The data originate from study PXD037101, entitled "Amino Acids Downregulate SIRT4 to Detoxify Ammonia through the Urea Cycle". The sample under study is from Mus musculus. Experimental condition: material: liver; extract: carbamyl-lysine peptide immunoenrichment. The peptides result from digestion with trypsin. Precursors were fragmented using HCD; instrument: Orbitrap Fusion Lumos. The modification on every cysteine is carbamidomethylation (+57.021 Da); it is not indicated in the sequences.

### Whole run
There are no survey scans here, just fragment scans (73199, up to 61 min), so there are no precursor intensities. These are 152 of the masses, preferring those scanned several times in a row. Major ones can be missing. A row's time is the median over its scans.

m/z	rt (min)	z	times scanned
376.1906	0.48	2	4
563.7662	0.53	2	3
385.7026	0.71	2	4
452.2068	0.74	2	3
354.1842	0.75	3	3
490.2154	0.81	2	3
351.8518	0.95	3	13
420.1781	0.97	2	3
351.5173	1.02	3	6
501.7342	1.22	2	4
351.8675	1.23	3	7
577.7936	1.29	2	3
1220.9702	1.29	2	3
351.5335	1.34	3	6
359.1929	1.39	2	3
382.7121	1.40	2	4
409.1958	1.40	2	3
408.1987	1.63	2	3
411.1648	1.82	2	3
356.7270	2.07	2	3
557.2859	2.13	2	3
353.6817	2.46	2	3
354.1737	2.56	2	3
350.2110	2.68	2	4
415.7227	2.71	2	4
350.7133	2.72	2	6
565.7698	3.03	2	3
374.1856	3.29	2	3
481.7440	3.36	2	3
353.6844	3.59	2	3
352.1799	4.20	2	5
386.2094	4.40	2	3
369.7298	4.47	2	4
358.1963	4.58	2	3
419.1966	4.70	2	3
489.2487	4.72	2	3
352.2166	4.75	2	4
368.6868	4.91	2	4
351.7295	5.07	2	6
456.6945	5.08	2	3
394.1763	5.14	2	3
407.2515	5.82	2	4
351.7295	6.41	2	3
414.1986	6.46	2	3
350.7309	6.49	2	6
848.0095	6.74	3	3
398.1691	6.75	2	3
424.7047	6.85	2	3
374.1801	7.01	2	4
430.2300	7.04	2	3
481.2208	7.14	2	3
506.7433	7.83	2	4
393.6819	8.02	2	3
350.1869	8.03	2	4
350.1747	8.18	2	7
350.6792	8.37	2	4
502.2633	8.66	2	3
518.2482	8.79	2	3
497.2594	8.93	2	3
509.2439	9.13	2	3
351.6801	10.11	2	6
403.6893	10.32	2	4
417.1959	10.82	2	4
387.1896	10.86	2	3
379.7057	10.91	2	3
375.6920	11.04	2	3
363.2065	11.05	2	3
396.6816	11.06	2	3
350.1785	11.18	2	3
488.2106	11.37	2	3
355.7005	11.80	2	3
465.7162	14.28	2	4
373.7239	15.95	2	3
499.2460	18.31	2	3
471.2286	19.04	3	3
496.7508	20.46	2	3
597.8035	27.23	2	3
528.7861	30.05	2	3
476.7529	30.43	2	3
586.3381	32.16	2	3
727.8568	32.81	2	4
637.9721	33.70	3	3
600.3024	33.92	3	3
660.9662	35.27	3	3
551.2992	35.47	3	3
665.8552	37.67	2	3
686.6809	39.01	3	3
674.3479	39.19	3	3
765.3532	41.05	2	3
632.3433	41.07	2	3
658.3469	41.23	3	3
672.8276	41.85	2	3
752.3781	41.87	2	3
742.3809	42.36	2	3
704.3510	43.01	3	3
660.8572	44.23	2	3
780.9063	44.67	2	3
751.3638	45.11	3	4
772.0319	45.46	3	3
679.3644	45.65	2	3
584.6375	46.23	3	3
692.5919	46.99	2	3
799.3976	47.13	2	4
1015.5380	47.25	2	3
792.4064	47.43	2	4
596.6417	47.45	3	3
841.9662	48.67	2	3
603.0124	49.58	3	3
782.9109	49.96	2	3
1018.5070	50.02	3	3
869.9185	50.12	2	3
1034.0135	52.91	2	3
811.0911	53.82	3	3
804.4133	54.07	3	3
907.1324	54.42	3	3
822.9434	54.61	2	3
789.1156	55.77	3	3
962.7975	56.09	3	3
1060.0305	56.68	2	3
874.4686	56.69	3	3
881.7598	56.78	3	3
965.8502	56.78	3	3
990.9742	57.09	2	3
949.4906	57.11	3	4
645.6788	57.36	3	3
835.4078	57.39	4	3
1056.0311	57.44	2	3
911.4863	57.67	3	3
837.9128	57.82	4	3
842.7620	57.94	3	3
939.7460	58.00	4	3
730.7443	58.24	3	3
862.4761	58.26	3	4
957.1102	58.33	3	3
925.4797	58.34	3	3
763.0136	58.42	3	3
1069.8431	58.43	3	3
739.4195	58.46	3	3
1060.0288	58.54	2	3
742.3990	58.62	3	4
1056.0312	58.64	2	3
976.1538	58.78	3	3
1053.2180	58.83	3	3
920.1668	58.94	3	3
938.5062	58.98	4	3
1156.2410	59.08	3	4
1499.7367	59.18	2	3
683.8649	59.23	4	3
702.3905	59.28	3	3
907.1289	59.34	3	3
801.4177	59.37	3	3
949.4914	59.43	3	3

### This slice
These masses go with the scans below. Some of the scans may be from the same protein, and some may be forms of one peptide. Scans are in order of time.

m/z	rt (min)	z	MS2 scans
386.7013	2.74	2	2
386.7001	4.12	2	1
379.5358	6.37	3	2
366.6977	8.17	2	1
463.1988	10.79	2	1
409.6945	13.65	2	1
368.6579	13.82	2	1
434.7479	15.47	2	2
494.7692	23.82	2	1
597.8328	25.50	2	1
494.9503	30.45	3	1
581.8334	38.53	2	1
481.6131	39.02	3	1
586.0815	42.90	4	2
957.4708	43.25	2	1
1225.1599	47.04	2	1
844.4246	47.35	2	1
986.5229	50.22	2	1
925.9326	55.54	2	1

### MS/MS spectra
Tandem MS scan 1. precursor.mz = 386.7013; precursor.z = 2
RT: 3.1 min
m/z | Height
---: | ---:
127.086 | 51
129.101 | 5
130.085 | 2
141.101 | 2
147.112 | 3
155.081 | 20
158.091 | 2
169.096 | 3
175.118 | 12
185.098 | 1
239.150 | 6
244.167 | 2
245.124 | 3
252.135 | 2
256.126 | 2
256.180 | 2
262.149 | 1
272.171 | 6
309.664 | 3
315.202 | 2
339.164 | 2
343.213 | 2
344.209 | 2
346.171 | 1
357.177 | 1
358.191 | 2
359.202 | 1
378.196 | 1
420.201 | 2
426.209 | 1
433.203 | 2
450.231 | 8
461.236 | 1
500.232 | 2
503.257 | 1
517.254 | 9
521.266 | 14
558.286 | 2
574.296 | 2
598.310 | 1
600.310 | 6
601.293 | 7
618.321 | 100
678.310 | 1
Potential peptides:
  GPPASTSR (confident, 99%)
Protein: Membrane progesterone receptor epsilon (Paqr9, Q6TCG2)
Fragment ions: 175.118 = y1 +R, 262.149 = y2 +S, 450.231 = y4 +ST, 521.266 = y5 +A, 618.321 = y6 +P, 309.664 = y6++, 358.191 = y7++ +P, 155.081 = b2 +GP, 252.135 = b3 +P, 158.091 = y1-NH3, 245.124 = y2-NH3, 346.171 = y3-NH3, 433.203 = y4-NH3, 503.257 = y5-H2O, 600.310 = y6-H2O, 601.293 = y6-NH3, 127.086 = a2, 141.101 = int(PA-CO), 169.096 = int(PA), 357.177 = int(PAST)

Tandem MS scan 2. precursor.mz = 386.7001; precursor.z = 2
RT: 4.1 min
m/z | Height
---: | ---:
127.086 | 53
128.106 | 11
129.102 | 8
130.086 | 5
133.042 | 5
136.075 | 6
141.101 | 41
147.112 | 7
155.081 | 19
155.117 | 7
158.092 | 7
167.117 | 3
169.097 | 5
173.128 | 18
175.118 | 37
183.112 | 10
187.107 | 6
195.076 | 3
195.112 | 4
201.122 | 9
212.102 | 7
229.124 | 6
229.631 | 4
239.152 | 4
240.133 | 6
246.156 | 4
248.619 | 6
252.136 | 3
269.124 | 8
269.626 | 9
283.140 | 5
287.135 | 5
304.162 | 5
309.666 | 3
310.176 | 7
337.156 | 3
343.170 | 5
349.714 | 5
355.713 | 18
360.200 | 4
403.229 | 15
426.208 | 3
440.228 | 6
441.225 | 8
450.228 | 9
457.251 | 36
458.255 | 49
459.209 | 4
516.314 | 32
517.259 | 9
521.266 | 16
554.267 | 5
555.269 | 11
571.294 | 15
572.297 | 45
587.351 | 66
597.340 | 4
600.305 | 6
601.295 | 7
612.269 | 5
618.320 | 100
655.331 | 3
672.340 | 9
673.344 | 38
Same precursor as scan 1. Shared peaks include scan 1's b2, b3, y1, y4, y5, y6 and y6++.
Potential peptides:
  GPPASTSR (likely, 70%)
  GPKGEER (unlikely, 15%)
Different peptides fit this precursor.
Protein: Membrane progesterone receptor epsilon (Paqr9, Q6TCG2), if the peptide is right
Fragment ions under the best match: 175.118 = y1 +R, 450.228 = y4 +STS, 521.266 = y5 +A, 618.320 = y6 +P, 309.666 = y6++, 155.081 = b2 +GP, 252.136 = b3 +P, 158.092 = y1-NH3, 600.305 = y6-H2O, 601.295 = y6-NH3, 127.086 = a2
Likely co-fragmented peptide: VTNPNAR (2+), giving 201.122 = b2, 246.156 = y2, 360.200 = y3, 457.251 = y4, 571.294 = y5, 672.340 = y6

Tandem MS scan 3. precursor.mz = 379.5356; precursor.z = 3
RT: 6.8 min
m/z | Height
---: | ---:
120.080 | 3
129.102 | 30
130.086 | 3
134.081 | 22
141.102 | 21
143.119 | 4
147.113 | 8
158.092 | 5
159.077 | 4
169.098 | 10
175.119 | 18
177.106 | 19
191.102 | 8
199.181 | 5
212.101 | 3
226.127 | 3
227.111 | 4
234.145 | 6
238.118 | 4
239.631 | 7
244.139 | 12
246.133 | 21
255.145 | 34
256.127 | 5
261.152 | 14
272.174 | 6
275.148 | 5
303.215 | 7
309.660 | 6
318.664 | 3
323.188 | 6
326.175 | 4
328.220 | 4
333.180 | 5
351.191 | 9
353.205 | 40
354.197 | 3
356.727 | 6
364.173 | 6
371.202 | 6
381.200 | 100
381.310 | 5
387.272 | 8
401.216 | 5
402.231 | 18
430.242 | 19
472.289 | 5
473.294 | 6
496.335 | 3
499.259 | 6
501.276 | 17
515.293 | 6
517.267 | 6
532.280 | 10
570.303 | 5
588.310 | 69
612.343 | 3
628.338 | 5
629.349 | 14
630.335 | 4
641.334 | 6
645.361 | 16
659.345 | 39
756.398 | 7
Potential peptides:
  RSHPASASAPR (confident, 99%)
Protein: Membrane progesterone receptor epsilon (Paqr9, Q6TCG2)
Fragment ions: 175.119 = y1 +R, 272.174 = y2 +P, 430.242 = y4 +SA, 501.276 = y5 +A, 588.310 = y6 +S, 659.345 = y7 +A, 756.398 = y8 +P, 244.139 = b2 +RS, 381.200 = b3 +H, 191.102 = b3++, 239.631 = b4++ +P, 275.148 = b5++ +A, 318.664 = b6++ +S, 158.092 = y1-NH3, 255.145 = y2-NH3, 570.303 = y6-H2O, 641.334 = y7-H2O, 226.127 = b2-H2O, 227.111 = b2-NH3, 364.173 = b3-NH3, 309.660 = b6-H2O++, 353.205 = a3, 141.102 = int(PA-CO), 159.077 = int(AS), 169.098 = int(PA), 238.118 = int(PAS-H2O), 256.127 = int(PAS)

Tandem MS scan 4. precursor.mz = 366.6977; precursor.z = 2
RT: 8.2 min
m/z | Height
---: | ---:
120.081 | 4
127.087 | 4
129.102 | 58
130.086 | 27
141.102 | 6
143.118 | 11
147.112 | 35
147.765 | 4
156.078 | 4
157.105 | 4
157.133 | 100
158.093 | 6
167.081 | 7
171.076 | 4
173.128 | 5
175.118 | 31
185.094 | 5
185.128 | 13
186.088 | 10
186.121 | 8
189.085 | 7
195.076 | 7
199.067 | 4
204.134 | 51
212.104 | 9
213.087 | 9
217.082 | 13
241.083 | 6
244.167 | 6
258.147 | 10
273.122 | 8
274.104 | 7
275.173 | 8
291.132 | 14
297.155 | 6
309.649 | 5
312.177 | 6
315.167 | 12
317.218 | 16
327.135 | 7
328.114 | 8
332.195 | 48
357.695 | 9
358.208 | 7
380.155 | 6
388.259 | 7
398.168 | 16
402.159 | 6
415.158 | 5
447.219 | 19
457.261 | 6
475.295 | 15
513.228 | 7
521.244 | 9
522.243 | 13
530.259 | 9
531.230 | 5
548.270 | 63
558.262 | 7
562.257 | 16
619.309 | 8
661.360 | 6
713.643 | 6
Potential peptides:
  ALTDGQK (confident, 99%)
Protein: Guanylate-binding protein 7 (Gbp7, Q91Z40)
Fragment ions: 147.112 = y1 +K, 275.173 = y2 +Q, 332.195 = y3 +G, 447.219 = y4 +D, 548.270 = y5 +T, 661.360 = y6 +L, 185.128 = b2 +AL, 129.102 = y1-H2O, 130.086 = y1-NH3, 258.147 = y2-NH3, 315.167 = y3-NH3, 530.259 = y5-H2O, 157.133 = a2, 357.695 = precursor-H2O++, 158.093 = int(GQ-CO), 186.088 = int(GQ), 217.082 = int(TD), 274.104 = int(TDG)

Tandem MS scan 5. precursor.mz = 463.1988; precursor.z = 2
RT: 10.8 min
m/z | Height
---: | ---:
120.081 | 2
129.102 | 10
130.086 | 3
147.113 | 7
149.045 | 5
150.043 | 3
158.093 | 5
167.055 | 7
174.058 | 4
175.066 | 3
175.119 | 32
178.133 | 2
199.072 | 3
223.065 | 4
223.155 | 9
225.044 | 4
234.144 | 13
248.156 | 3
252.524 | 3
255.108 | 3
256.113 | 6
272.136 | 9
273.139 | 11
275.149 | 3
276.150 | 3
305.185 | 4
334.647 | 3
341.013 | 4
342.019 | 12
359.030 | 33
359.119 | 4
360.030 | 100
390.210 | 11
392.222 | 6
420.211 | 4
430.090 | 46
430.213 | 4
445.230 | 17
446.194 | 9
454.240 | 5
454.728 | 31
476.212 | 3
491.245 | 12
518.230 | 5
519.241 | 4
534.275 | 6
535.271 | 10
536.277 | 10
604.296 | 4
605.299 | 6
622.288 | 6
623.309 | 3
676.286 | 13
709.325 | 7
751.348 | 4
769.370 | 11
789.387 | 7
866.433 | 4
Potential peptides:
  ESSMADASK (probable, 90%)
Protein: Paired amphipathic helix protein Sin3a (Sin3a, Q60520)
Fragment ions: 147.113 = y1 +K, 234.144 = y2 +S, 305.185 = y3 +A, 420.211 = y4 +D, 491.245 = y5 +A, 622.288 = y6 +M, 709.325 = y7 +S, 129.102 = y1-H2O, 130.086 = y1-NH3, 199.072 = b2-H2O

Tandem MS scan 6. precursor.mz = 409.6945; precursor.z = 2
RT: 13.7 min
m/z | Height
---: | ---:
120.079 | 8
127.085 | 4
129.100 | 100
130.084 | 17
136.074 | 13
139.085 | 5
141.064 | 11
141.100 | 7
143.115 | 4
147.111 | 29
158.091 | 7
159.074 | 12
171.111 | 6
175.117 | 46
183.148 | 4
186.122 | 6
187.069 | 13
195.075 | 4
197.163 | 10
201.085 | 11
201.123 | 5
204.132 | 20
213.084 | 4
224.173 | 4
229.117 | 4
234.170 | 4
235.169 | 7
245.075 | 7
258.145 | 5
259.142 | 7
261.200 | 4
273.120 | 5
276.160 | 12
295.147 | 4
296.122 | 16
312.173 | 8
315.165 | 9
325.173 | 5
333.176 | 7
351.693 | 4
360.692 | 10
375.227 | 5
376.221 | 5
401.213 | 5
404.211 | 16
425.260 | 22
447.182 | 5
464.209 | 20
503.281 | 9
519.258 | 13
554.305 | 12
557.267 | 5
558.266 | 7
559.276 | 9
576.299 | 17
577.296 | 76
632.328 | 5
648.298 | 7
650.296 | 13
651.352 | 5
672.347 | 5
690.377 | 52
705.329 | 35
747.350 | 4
Potential peptides: no peptide assigned

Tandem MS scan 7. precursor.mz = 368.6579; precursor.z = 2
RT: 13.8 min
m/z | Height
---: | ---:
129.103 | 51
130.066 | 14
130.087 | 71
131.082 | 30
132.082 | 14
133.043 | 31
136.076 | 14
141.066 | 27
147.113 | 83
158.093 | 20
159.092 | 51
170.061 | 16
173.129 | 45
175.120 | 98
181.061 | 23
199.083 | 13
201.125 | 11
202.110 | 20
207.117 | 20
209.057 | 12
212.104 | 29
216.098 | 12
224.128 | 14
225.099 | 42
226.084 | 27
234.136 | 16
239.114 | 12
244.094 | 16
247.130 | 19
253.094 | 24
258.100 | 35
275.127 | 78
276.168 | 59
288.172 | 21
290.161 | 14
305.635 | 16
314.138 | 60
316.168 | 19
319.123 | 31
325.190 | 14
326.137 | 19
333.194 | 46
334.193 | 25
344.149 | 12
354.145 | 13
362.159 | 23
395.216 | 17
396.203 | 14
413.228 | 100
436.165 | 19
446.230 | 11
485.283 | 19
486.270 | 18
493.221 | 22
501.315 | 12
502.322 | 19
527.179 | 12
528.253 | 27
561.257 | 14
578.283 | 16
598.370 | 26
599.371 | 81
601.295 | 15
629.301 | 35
Potential peptides: unknown

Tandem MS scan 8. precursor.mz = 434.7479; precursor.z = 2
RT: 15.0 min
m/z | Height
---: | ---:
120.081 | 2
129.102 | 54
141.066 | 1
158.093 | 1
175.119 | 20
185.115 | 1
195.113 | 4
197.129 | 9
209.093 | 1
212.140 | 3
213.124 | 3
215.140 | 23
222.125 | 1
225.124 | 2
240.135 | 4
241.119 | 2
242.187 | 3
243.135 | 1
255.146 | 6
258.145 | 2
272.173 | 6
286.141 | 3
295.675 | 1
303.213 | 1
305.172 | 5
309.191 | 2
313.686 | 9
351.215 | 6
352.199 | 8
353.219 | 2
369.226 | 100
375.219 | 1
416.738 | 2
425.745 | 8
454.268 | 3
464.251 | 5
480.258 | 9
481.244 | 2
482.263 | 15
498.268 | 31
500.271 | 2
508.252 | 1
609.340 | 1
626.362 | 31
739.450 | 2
Potential peptides:
  ELKEPPR (confident, 99%)
Protein: Dihydrofolate reductase (Dhfr, P00375)
Fragment ions: 175.119 = y1 +R, 272.173 = y2 +P, 369.226 = y3 +P, 498.268 = y4 +E, 626.362 = y5 +K, 313.686 = y5++, 739.450 = y6 +L, 243.135 = b2 +EL, 500.271 = b4 +KE, 158.093 = y1-NH3, 255.146 = y2-NH3, 351.215 = y3-H2O, 352.199 = y3-NH3, 480.258 = y4-H2O, 481.244 = y4-NH3, 609.340 = y5-NH3, 305.172 = y5-NH3++, 225.124 = b2-H2O, 353.219 = b3-H2O, 482.263 = b4-H2O, 215.140 = a2, 425.745 = precursor-H2O++, 195.113 = int(PP), 240.135 = int(KE-H2O), 242.187 = int(LK), 258.145 = int(KE)

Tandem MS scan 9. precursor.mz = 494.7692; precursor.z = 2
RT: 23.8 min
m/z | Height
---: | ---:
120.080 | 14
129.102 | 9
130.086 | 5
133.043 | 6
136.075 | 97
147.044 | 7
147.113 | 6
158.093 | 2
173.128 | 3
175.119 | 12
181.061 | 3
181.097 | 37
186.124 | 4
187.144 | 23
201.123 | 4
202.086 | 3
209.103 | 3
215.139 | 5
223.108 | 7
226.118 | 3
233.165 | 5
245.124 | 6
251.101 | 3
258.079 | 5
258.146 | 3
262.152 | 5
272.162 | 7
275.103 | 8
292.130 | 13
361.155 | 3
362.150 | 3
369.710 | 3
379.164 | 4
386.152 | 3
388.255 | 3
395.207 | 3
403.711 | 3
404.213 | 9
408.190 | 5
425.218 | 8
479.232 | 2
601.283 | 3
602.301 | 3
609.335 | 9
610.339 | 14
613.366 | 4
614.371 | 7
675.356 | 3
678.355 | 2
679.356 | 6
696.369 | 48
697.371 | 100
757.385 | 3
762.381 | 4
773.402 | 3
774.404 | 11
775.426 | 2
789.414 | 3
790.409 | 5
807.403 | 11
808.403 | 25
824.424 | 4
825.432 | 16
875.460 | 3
Potential peptides:
  LSAEEAIQK (likely, 70%)
Protein: Neurobeachin like 1 (Nbeal1, E9PYP2), if the peptide is right
Fragment ions: 147.113 = y1 +K, 388.255 = y3 +IQ, 201.123 = b2 +LS, 272.162 = b3 +A, 601.283 = b6 +EEA, 129.102 = y1-H2O, 130.086 = y1-NH3, 258.146 = y2-NH3, 173.128 = a2
Likely co-fragmented peptide: YQSLAYSR (2+), giving 175.119 = y1, 262.152 = y2, 292.130 = b2, 379.164 = b3, 609.335 = y5, 696.369 = y6, 824.424 = y7

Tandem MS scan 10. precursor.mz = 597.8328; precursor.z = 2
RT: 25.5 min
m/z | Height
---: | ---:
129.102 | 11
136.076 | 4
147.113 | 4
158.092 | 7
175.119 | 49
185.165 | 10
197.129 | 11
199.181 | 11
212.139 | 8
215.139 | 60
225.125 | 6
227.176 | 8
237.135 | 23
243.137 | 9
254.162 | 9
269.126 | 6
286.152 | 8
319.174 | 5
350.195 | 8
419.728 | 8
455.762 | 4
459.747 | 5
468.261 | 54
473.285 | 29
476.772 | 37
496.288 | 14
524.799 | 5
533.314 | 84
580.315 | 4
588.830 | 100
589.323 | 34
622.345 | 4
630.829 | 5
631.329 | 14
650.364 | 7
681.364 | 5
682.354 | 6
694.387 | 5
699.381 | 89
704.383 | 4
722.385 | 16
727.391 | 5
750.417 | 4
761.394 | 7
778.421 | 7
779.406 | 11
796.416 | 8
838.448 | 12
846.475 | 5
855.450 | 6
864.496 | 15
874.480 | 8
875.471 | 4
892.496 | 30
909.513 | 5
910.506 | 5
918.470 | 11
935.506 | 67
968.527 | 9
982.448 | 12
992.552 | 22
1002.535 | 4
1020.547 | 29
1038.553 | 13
Potential peptides:
  ELPRPEGLQR (confident, 99%)
Protein: Sepiapterin reductase (Spr, Q64105)
Fragment ions: 175.119 = y1 +R, 473.285 = y4 +GLQ, 699.381 = y6 +PE, 350.195 = y6++, 476.772 = y8++ +PR, 533.314 = y9++ +L, 243.137 = b2 +EL, 496.288 = b4 +PR, 722.385 = b6 +PE, 779.406 = b7 +G, 892.496 = b8 +L, 1020.547 = b9 +Q, 158.092 = y1-NH3, 286.152 = y2-NH3, 681.364 = y6-H2O, 682.354 = y6-NH3, 838.448 = y7-NH3, 419.728 = y7-NH3++, 935.506 = y8-NH3, 468.261 = y8-NH3++, 524.799 = y9-NH3++, 225.125 = b2-H2O, 704.383 = b6-H2O, 761.394 = b7-H2O, 874.480 = b8-H2O, 875.471 = b8-NH3, 1002.535 = b9-H2O, 215.139 = a2, 694.387 = a6, 864.496 = a8, 992.552 = a9, 588.830 = precursor-H2O++, 589.323 = precursor-NH3++, 254.162 = int(PR), 650.364 = int(PRPEGL)

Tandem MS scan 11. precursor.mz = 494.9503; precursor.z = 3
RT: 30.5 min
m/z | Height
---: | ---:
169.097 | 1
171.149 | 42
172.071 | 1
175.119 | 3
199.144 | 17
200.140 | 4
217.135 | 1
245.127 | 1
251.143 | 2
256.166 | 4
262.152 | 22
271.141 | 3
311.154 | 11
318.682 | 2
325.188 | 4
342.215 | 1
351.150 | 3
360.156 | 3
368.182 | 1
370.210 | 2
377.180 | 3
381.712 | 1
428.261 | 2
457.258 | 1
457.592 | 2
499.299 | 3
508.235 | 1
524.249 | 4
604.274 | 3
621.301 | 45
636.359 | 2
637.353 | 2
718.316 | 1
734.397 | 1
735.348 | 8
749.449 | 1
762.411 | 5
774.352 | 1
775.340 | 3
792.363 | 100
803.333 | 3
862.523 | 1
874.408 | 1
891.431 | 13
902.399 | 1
Potential peptides:
  LPCHLIIHAVGPR (probable, 90%)
Protein: Protein mono-ADP-ribosyltransferase PARP9 (Parp9, Q8CAS9)
Fragment ions: 175.119 = y1 +R, 428.261 = y4 +VGP, 499.299 = y5 +A, 636.359 = y6 +H, 318.682 = y6++, 749.449 = y7 +I, 862.523 = y8 +I, 457.258 = y12+++, 508.235 = b4, 734.397 = b6 +LI
Likely co-fragmented peptide: VVGNPFDSR (2+), giving 199.144 = b2, 256.166 = b3, 262.152 = y2, 370.210 = b4, 377.180 = y3, 524.249 = y4, 621.301 = y5, 792.363 = y7, 891.431 = y8

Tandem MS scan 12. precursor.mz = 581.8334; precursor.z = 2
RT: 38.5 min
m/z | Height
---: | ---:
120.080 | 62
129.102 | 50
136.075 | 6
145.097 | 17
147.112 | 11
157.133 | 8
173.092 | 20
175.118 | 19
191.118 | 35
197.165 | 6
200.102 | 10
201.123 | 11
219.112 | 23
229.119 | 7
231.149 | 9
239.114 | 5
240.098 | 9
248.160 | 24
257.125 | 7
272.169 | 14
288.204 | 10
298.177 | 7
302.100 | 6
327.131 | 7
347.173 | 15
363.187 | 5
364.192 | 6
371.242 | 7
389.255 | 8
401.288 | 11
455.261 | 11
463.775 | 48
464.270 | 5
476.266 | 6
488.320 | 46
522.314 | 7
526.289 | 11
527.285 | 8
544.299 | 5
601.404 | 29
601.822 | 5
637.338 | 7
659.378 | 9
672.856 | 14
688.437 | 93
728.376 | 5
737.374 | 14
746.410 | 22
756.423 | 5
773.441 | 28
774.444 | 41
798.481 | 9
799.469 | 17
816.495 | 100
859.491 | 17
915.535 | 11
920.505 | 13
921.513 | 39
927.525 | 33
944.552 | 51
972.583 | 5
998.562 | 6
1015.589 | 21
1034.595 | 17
Potential peptides:
  FAQQSLSLLR (confident, 99%)
Protein: Nicotinate phosphoribosyltransferase (Naprt, Q8CC86)
Fragment ions: 175.118 = y1 +R, 288.204 = y2 +L, 401.288 = y3 +L, 488.320 = y4 +S, 601.404 = y5 +L, 688.437 = y6 +S, 816.495 = y7 +Q, 944.552 = y8 +Q, 1015.589 = y9 +A, 219.112 = b2 +FA, 347.173 = b3 +Q, 798.481 = y7-H2O, 799.469 = y7-NH3, 927.525 = y8-NH3, 463.775 = y8-H2O++, 464.270 = y8-NH3++, 998.562 = y9-NH3, 191.118 = a2, 200.102 = int(AQ), 201.123 = int(SL), 257.125 = int(QQ), 120.080 = imm F

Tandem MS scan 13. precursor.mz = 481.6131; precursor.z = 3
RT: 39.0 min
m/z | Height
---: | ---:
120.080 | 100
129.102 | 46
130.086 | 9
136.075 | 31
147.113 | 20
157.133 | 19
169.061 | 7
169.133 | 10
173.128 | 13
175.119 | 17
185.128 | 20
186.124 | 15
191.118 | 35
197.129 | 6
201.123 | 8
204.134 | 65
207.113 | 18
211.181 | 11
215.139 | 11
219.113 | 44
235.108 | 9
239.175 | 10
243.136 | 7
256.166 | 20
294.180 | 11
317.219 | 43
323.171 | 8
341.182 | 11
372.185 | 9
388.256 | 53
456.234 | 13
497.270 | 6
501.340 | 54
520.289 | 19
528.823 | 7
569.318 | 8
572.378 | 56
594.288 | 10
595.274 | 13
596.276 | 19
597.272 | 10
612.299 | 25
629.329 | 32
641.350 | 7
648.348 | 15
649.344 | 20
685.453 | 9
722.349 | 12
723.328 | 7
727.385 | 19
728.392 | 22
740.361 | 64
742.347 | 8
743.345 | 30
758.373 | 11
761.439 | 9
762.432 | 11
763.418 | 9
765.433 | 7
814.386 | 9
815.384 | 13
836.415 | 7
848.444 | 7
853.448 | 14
Potential peptides:
  EGSLKDQLALAIGK (confident, 99%)
Protein: Elongation factor Ts, mitochondrial (Tsfm, Q9CZR8)
Fragment ions: 147.113 = y1 +K, 204.134 = y2 +G, 317.219 = y3 +I, 388.256 = y4 +A, 501.340 = y5 +L, 572.378 = y6 +A, 528.823 = y10++, 758.373 = b7, 129.102 = y1-H2O, 130.086 = y1-NH3, 186.124 = y2-H2O, 169.061 = b2-H2O, 497.270 = b5-H2O, 612.299 = b6-H2O, 740.361 = b7-H2O, 853.448 = b8-H2O, 256.166 = int(ALA), 372.185 = int(KDQ)

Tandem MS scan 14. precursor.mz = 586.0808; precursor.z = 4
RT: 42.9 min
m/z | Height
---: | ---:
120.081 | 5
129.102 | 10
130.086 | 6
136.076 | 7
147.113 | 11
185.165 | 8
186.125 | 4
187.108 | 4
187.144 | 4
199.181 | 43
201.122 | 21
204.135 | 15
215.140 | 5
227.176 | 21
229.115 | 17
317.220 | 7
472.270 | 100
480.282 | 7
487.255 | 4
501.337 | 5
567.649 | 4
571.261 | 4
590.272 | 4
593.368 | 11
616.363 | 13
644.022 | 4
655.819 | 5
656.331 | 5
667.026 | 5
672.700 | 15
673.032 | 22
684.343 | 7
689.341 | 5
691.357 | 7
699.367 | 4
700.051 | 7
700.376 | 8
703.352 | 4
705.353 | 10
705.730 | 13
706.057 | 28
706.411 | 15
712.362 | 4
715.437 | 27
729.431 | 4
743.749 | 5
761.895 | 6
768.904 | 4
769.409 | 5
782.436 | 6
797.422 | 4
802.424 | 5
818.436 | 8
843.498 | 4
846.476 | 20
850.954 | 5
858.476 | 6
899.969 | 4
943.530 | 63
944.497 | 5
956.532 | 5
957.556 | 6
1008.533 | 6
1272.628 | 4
Potential peptides:
  LLVSLDHHIIENNHILYLGK (confident, 99%)
Protein: Protein mono-ADP-ribosyltransferase PARP9 (Parp9, Q8CAS9)
Fragment ions: 147.113 = y1 +K, 204.135 = y2 +G, 317.220 = y3 +L, 480.282 = y4 +Y, 593.368 = y5 +L, 843.498 = y7 +HI, 957.556 = y8 +N, 782.436 = y13++, 850.954 = y14++ +H, 567.649 = y14+++, 1008.533 = y17++ +SLD, 672.700 = y17+++, 705.730 = y18+++ +V, 227.176 = b2 +LL, 818.436 = b14++, 129.102 = y1-H2O, 130.086 = y1-NH3, 186.125 = y2-H2O, 187.108 = y2-NH3, 899.969 = y15-NH3++, 199.181 = a2, 136.076 = imm Y, 673.032 = y17+++ isotope

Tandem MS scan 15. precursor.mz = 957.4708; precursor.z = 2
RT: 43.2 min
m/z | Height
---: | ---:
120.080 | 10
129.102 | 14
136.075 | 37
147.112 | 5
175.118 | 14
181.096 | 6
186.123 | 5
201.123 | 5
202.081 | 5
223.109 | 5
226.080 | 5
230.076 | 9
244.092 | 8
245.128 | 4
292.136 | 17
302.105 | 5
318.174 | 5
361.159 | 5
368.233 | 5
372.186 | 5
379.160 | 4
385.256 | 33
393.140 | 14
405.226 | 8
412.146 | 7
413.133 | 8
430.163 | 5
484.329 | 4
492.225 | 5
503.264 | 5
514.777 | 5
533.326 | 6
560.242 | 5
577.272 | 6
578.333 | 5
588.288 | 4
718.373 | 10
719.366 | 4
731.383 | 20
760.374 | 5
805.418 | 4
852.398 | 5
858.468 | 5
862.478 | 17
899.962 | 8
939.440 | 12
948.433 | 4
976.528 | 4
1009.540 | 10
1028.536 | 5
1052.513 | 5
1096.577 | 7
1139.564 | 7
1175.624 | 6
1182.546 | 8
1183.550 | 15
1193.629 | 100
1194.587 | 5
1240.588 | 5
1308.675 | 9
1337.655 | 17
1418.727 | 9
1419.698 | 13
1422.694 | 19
Potential peptides:
  LSYQNDPSFGSYAVPIR (confident, 99%)
Protein: Desmocollin-2 (Dsc2, P55292)
Fragment ions: 175.118 = y1 +R, 385.256 = y3 +PI, 484.329 = y4 +V, 862.478 = y8, 1009.540 = y9 +F, 1096.577 = y10 +S, 1193.629 = y11 +P, 1308.675 = y12 +D, 1422.694 = y13 +N, 201.123 = b2 +LS, 368.233 = y3-NH3, 1175.624 = y11-H2O, 202.081 = int(ND-CO), 230.076 = int(ND), 379.160 = int(SYQ), 120.080 = imm F, 136.075 = imm Y

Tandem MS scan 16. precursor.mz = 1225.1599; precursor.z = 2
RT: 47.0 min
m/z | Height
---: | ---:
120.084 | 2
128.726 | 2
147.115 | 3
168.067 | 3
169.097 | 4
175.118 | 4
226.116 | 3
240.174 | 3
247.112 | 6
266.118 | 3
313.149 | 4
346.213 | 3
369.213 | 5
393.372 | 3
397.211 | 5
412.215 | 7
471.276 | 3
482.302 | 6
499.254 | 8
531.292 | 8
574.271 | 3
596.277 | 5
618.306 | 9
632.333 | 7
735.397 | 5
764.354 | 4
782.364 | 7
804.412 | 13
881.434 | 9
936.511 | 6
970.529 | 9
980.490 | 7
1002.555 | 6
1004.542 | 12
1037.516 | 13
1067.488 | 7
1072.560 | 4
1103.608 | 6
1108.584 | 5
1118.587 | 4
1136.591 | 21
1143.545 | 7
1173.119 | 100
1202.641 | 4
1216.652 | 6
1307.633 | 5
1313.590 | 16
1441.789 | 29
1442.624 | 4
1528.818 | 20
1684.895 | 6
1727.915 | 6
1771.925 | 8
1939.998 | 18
Potential peptides:
  LEGPLPASGVSPGAIVTVTATGQAAGK (probable, 90%)
Protein: Iron-sulfur cluster assembly factor IBA57, mitochondrial (Iba57, Q8CAK1)
Fragment ions: 147.115 = y1 +K, 346.213 = y4 +AAG, 531.292 = y6 +GQ, 632.333 = y7 +T, 804.412 = y9 +TA, 1004.542 = y11 +TV, 1103.608 = y12 +V, 1441.789 = y16, 1528.818 = y17 +S, 1684.895 = y19 +GV, 1771.925 = y20 +S, 970.529 = y22++ +PA, 397.211 = b4, 369.213 = a4, 1216.652 = precursor-NH3++, 313.149 = int(PASG), 499.254 = int(PASGVS)

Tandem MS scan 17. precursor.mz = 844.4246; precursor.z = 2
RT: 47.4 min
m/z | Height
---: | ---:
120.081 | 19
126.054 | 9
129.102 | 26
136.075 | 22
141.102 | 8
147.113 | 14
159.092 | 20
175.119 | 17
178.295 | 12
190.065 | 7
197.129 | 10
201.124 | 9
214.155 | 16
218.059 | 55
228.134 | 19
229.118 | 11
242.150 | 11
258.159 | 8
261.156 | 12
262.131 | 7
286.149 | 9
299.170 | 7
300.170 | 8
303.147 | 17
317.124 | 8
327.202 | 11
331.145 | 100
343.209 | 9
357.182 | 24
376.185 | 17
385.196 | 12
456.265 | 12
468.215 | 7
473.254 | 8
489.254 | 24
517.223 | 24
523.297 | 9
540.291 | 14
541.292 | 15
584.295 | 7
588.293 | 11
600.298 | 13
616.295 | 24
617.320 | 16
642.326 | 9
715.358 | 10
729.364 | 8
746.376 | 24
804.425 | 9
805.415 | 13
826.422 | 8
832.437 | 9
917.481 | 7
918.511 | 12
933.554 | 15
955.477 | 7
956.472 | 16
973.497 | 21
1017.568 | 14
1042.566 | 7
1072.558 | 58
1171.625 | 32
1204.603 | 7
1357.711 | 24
Potential peptides:
  CGLWVVQVEQIDNK (confident, 99%)
Protein: Protein mono-ADP-ribosyltransferase PARP9 (Parp9, Q8CAS9)
Fragment ions: 147.113 = y1 +K, 261.156 = y2 +N, 376.185 = y3 +D, 617.320 = y5 +QI, 746.376 = y6 +E, 973.497 = y8 +QV, 1072.558 = y9 +V, 1171.625 = y10 +V, 1357.711 = y11 +W, 218.059 = b2 +CG, 331.145 = b3 +L, 517.223 = b4 +W, 616.295 = b5 +V, 715.358 = b6 +V, 129.102 = y1-H2O, 600.298 = y5-NH3, 955.477 = y8-H2O, 956.472 = y8-NH3, 190.065 = a2, 303.147 = a3, 588.293 = a5, 201.124 = int(VE-CO), 214.155 = int(QI-CO), 228.134 = int(VQ), 229.118 = int(VE), 242.150 = int(QI), 300.170 = int(LW), 327.202 = int(VVQ), 159.092 = imm W

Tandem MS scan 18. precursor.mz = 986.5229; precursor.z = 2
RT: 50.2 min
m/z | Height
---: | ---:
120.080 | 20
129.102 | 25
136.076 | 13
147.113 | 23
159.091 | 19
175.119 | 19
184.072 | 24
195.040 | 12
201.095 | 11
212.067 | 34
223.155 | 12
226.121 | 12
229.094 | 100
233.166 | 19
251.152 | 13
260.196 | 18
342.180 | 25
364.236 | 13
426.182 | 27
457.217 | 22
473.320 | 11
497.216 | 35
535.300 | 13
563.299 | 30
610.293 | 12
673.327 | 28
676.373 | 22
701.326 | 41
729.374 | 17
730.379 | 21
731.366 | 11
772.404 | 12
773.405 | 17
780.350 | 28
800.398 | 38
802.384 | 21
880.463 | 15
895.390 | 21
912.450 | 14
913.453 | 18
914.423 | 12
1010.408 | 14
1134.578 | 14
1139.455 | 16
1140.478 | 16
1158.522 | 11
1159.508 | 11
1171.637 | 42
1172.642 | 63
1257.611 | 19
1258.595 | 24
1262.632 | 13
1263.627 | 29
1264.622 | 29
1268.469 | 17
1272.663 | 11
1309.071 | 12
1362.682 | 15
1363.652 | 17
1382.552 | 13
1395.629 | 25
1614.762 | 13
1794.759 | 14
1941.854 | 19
Potential peptides:
  FISSEHVPMEVIENVIK as its M+1 isotope (possible, 60%)
Protein: Iodotyrosine deiodinase 1 (Iyd, Q9DCX8), if the peptide is right
Fragment ions: 147.113 = y1 +K, 260.196 = y2 +I, 1171.637 = y10, 701.326 = b6, 800.398 = b7 +V, 129.102 = y1-H2O, 233.166 = a2, 673.327 = a6, 772.404 = a7, 120.080 = imm F, 773.405 = a7 isotope, 1172.642 = y10 isotope

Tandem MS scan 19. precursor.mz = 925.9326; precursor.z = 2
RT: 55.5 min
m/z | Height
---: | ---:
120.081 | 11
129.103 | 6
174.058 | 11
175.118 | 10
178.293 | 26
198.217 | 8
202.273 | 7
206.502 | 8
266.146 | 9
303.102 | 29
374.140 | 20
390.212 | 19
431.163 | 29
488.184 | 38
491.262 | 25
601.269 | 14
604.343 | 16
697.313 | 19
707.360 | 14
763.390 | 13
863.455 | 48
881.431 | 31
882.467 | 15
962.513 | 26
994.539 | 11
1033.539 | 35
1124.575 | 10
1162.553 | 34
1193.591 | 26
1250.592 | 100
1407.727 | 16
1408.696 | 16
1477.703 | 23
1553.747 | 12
Potential peptides:
  [+42.0106]-MEAGGLGCAVCVLTGASR (confident, 99%)
Protein: a variant or close relative of Sepiapterin reductase (Spr, Q64105)
Fragment ions: 175.118 = y1 +R, 390.212 = y4 +GAS, 491.262 = y5 +T, 604.343 = y6 +L, 863.455 = y8 +CV, 962.513 = y9 +V, 1033.539 = y10 +A, 1193.591 = y11 +C, 1250.592 = y12 +G, 1477.703 = y15 +GGL, 174.058 = b1 +[+42.0106]-M, 303.102 = b2 +E, 374.140 = b3 +A, 431.163 = b4 +G, 488.184 = b5 +G, 601.269 = b6 +L

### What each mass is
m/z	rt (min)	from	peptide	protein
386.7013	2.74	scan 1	GPPASTSR	Paqr9
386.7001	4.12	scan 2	GPPASTSR (uncertain)	Paqr9, if the peptide is right
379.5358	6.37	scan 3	RSHPASASAPR	Paqr9
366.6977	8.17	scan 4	ALTDGQK	Gbp7
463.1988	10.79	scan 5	ESSMADASK	Sin3a
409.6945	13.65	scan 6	not assigned	-
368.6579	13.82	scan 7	not assigned	-
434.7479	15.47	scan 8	ELKEPPR	Dhfr
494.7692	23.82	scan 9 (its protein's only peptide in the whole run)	LSAEEAIQK (uncertain)	Nbeal1, if the peptide is right (rests on one peptide)
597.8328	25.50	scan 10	ELPRPEGLQR	Spr
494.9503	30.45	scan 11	LPCHLIIHAVGPR	Parp9
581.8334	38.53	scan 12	FAQQSLSLLR	Naprt
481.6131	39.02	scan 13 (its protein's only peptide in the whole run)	EGSLKDQLALAIGK	Tsfm (rests on one peptide)
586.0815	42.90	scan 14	LLVSLDHHIIENNHILYLGK	Parp9
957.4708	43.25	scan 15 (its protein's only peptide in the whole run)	LSYQNDPSFGSYAVPIR	Dsc2 (rests on one peptide)
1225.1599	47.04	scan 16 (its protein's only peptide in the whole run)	LEGPLPASGVSPGAIVTVTATGQAAGK	Iba57 (rests on one peptide)
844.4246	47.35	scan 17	CGLWVVQVEQIDNK	Parp9
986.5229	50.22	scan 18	FISSEHVPMEVIENVIK as its M+1 isotope (uncertain)	Iyd, if the peptide is right
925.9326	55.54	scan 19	[+42.0106]-MEAGGLGCAVCVLTGASR	a variant or close relative of Spr

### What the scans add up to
- Scans 1 and 3: 2 peptides of Membrane progesterone receptor epsilon (Paqr9, Q6TCG2). These scans cover residues 14-32 of its 375 residues. Scan 2 may belong here too.
- Scans 10 and 19: 2 peptides of Sepiapterin reductase (Spr, Q64105) or of its close relatives.
- Scans 11, 14 and 17: 3 peptides of Protein mono-ADP-ribosyltransferase PARP9 (Parp9, Q8CAS9). These scans cover residues 190-202, 545-564 and 671-684 of its 866 residues.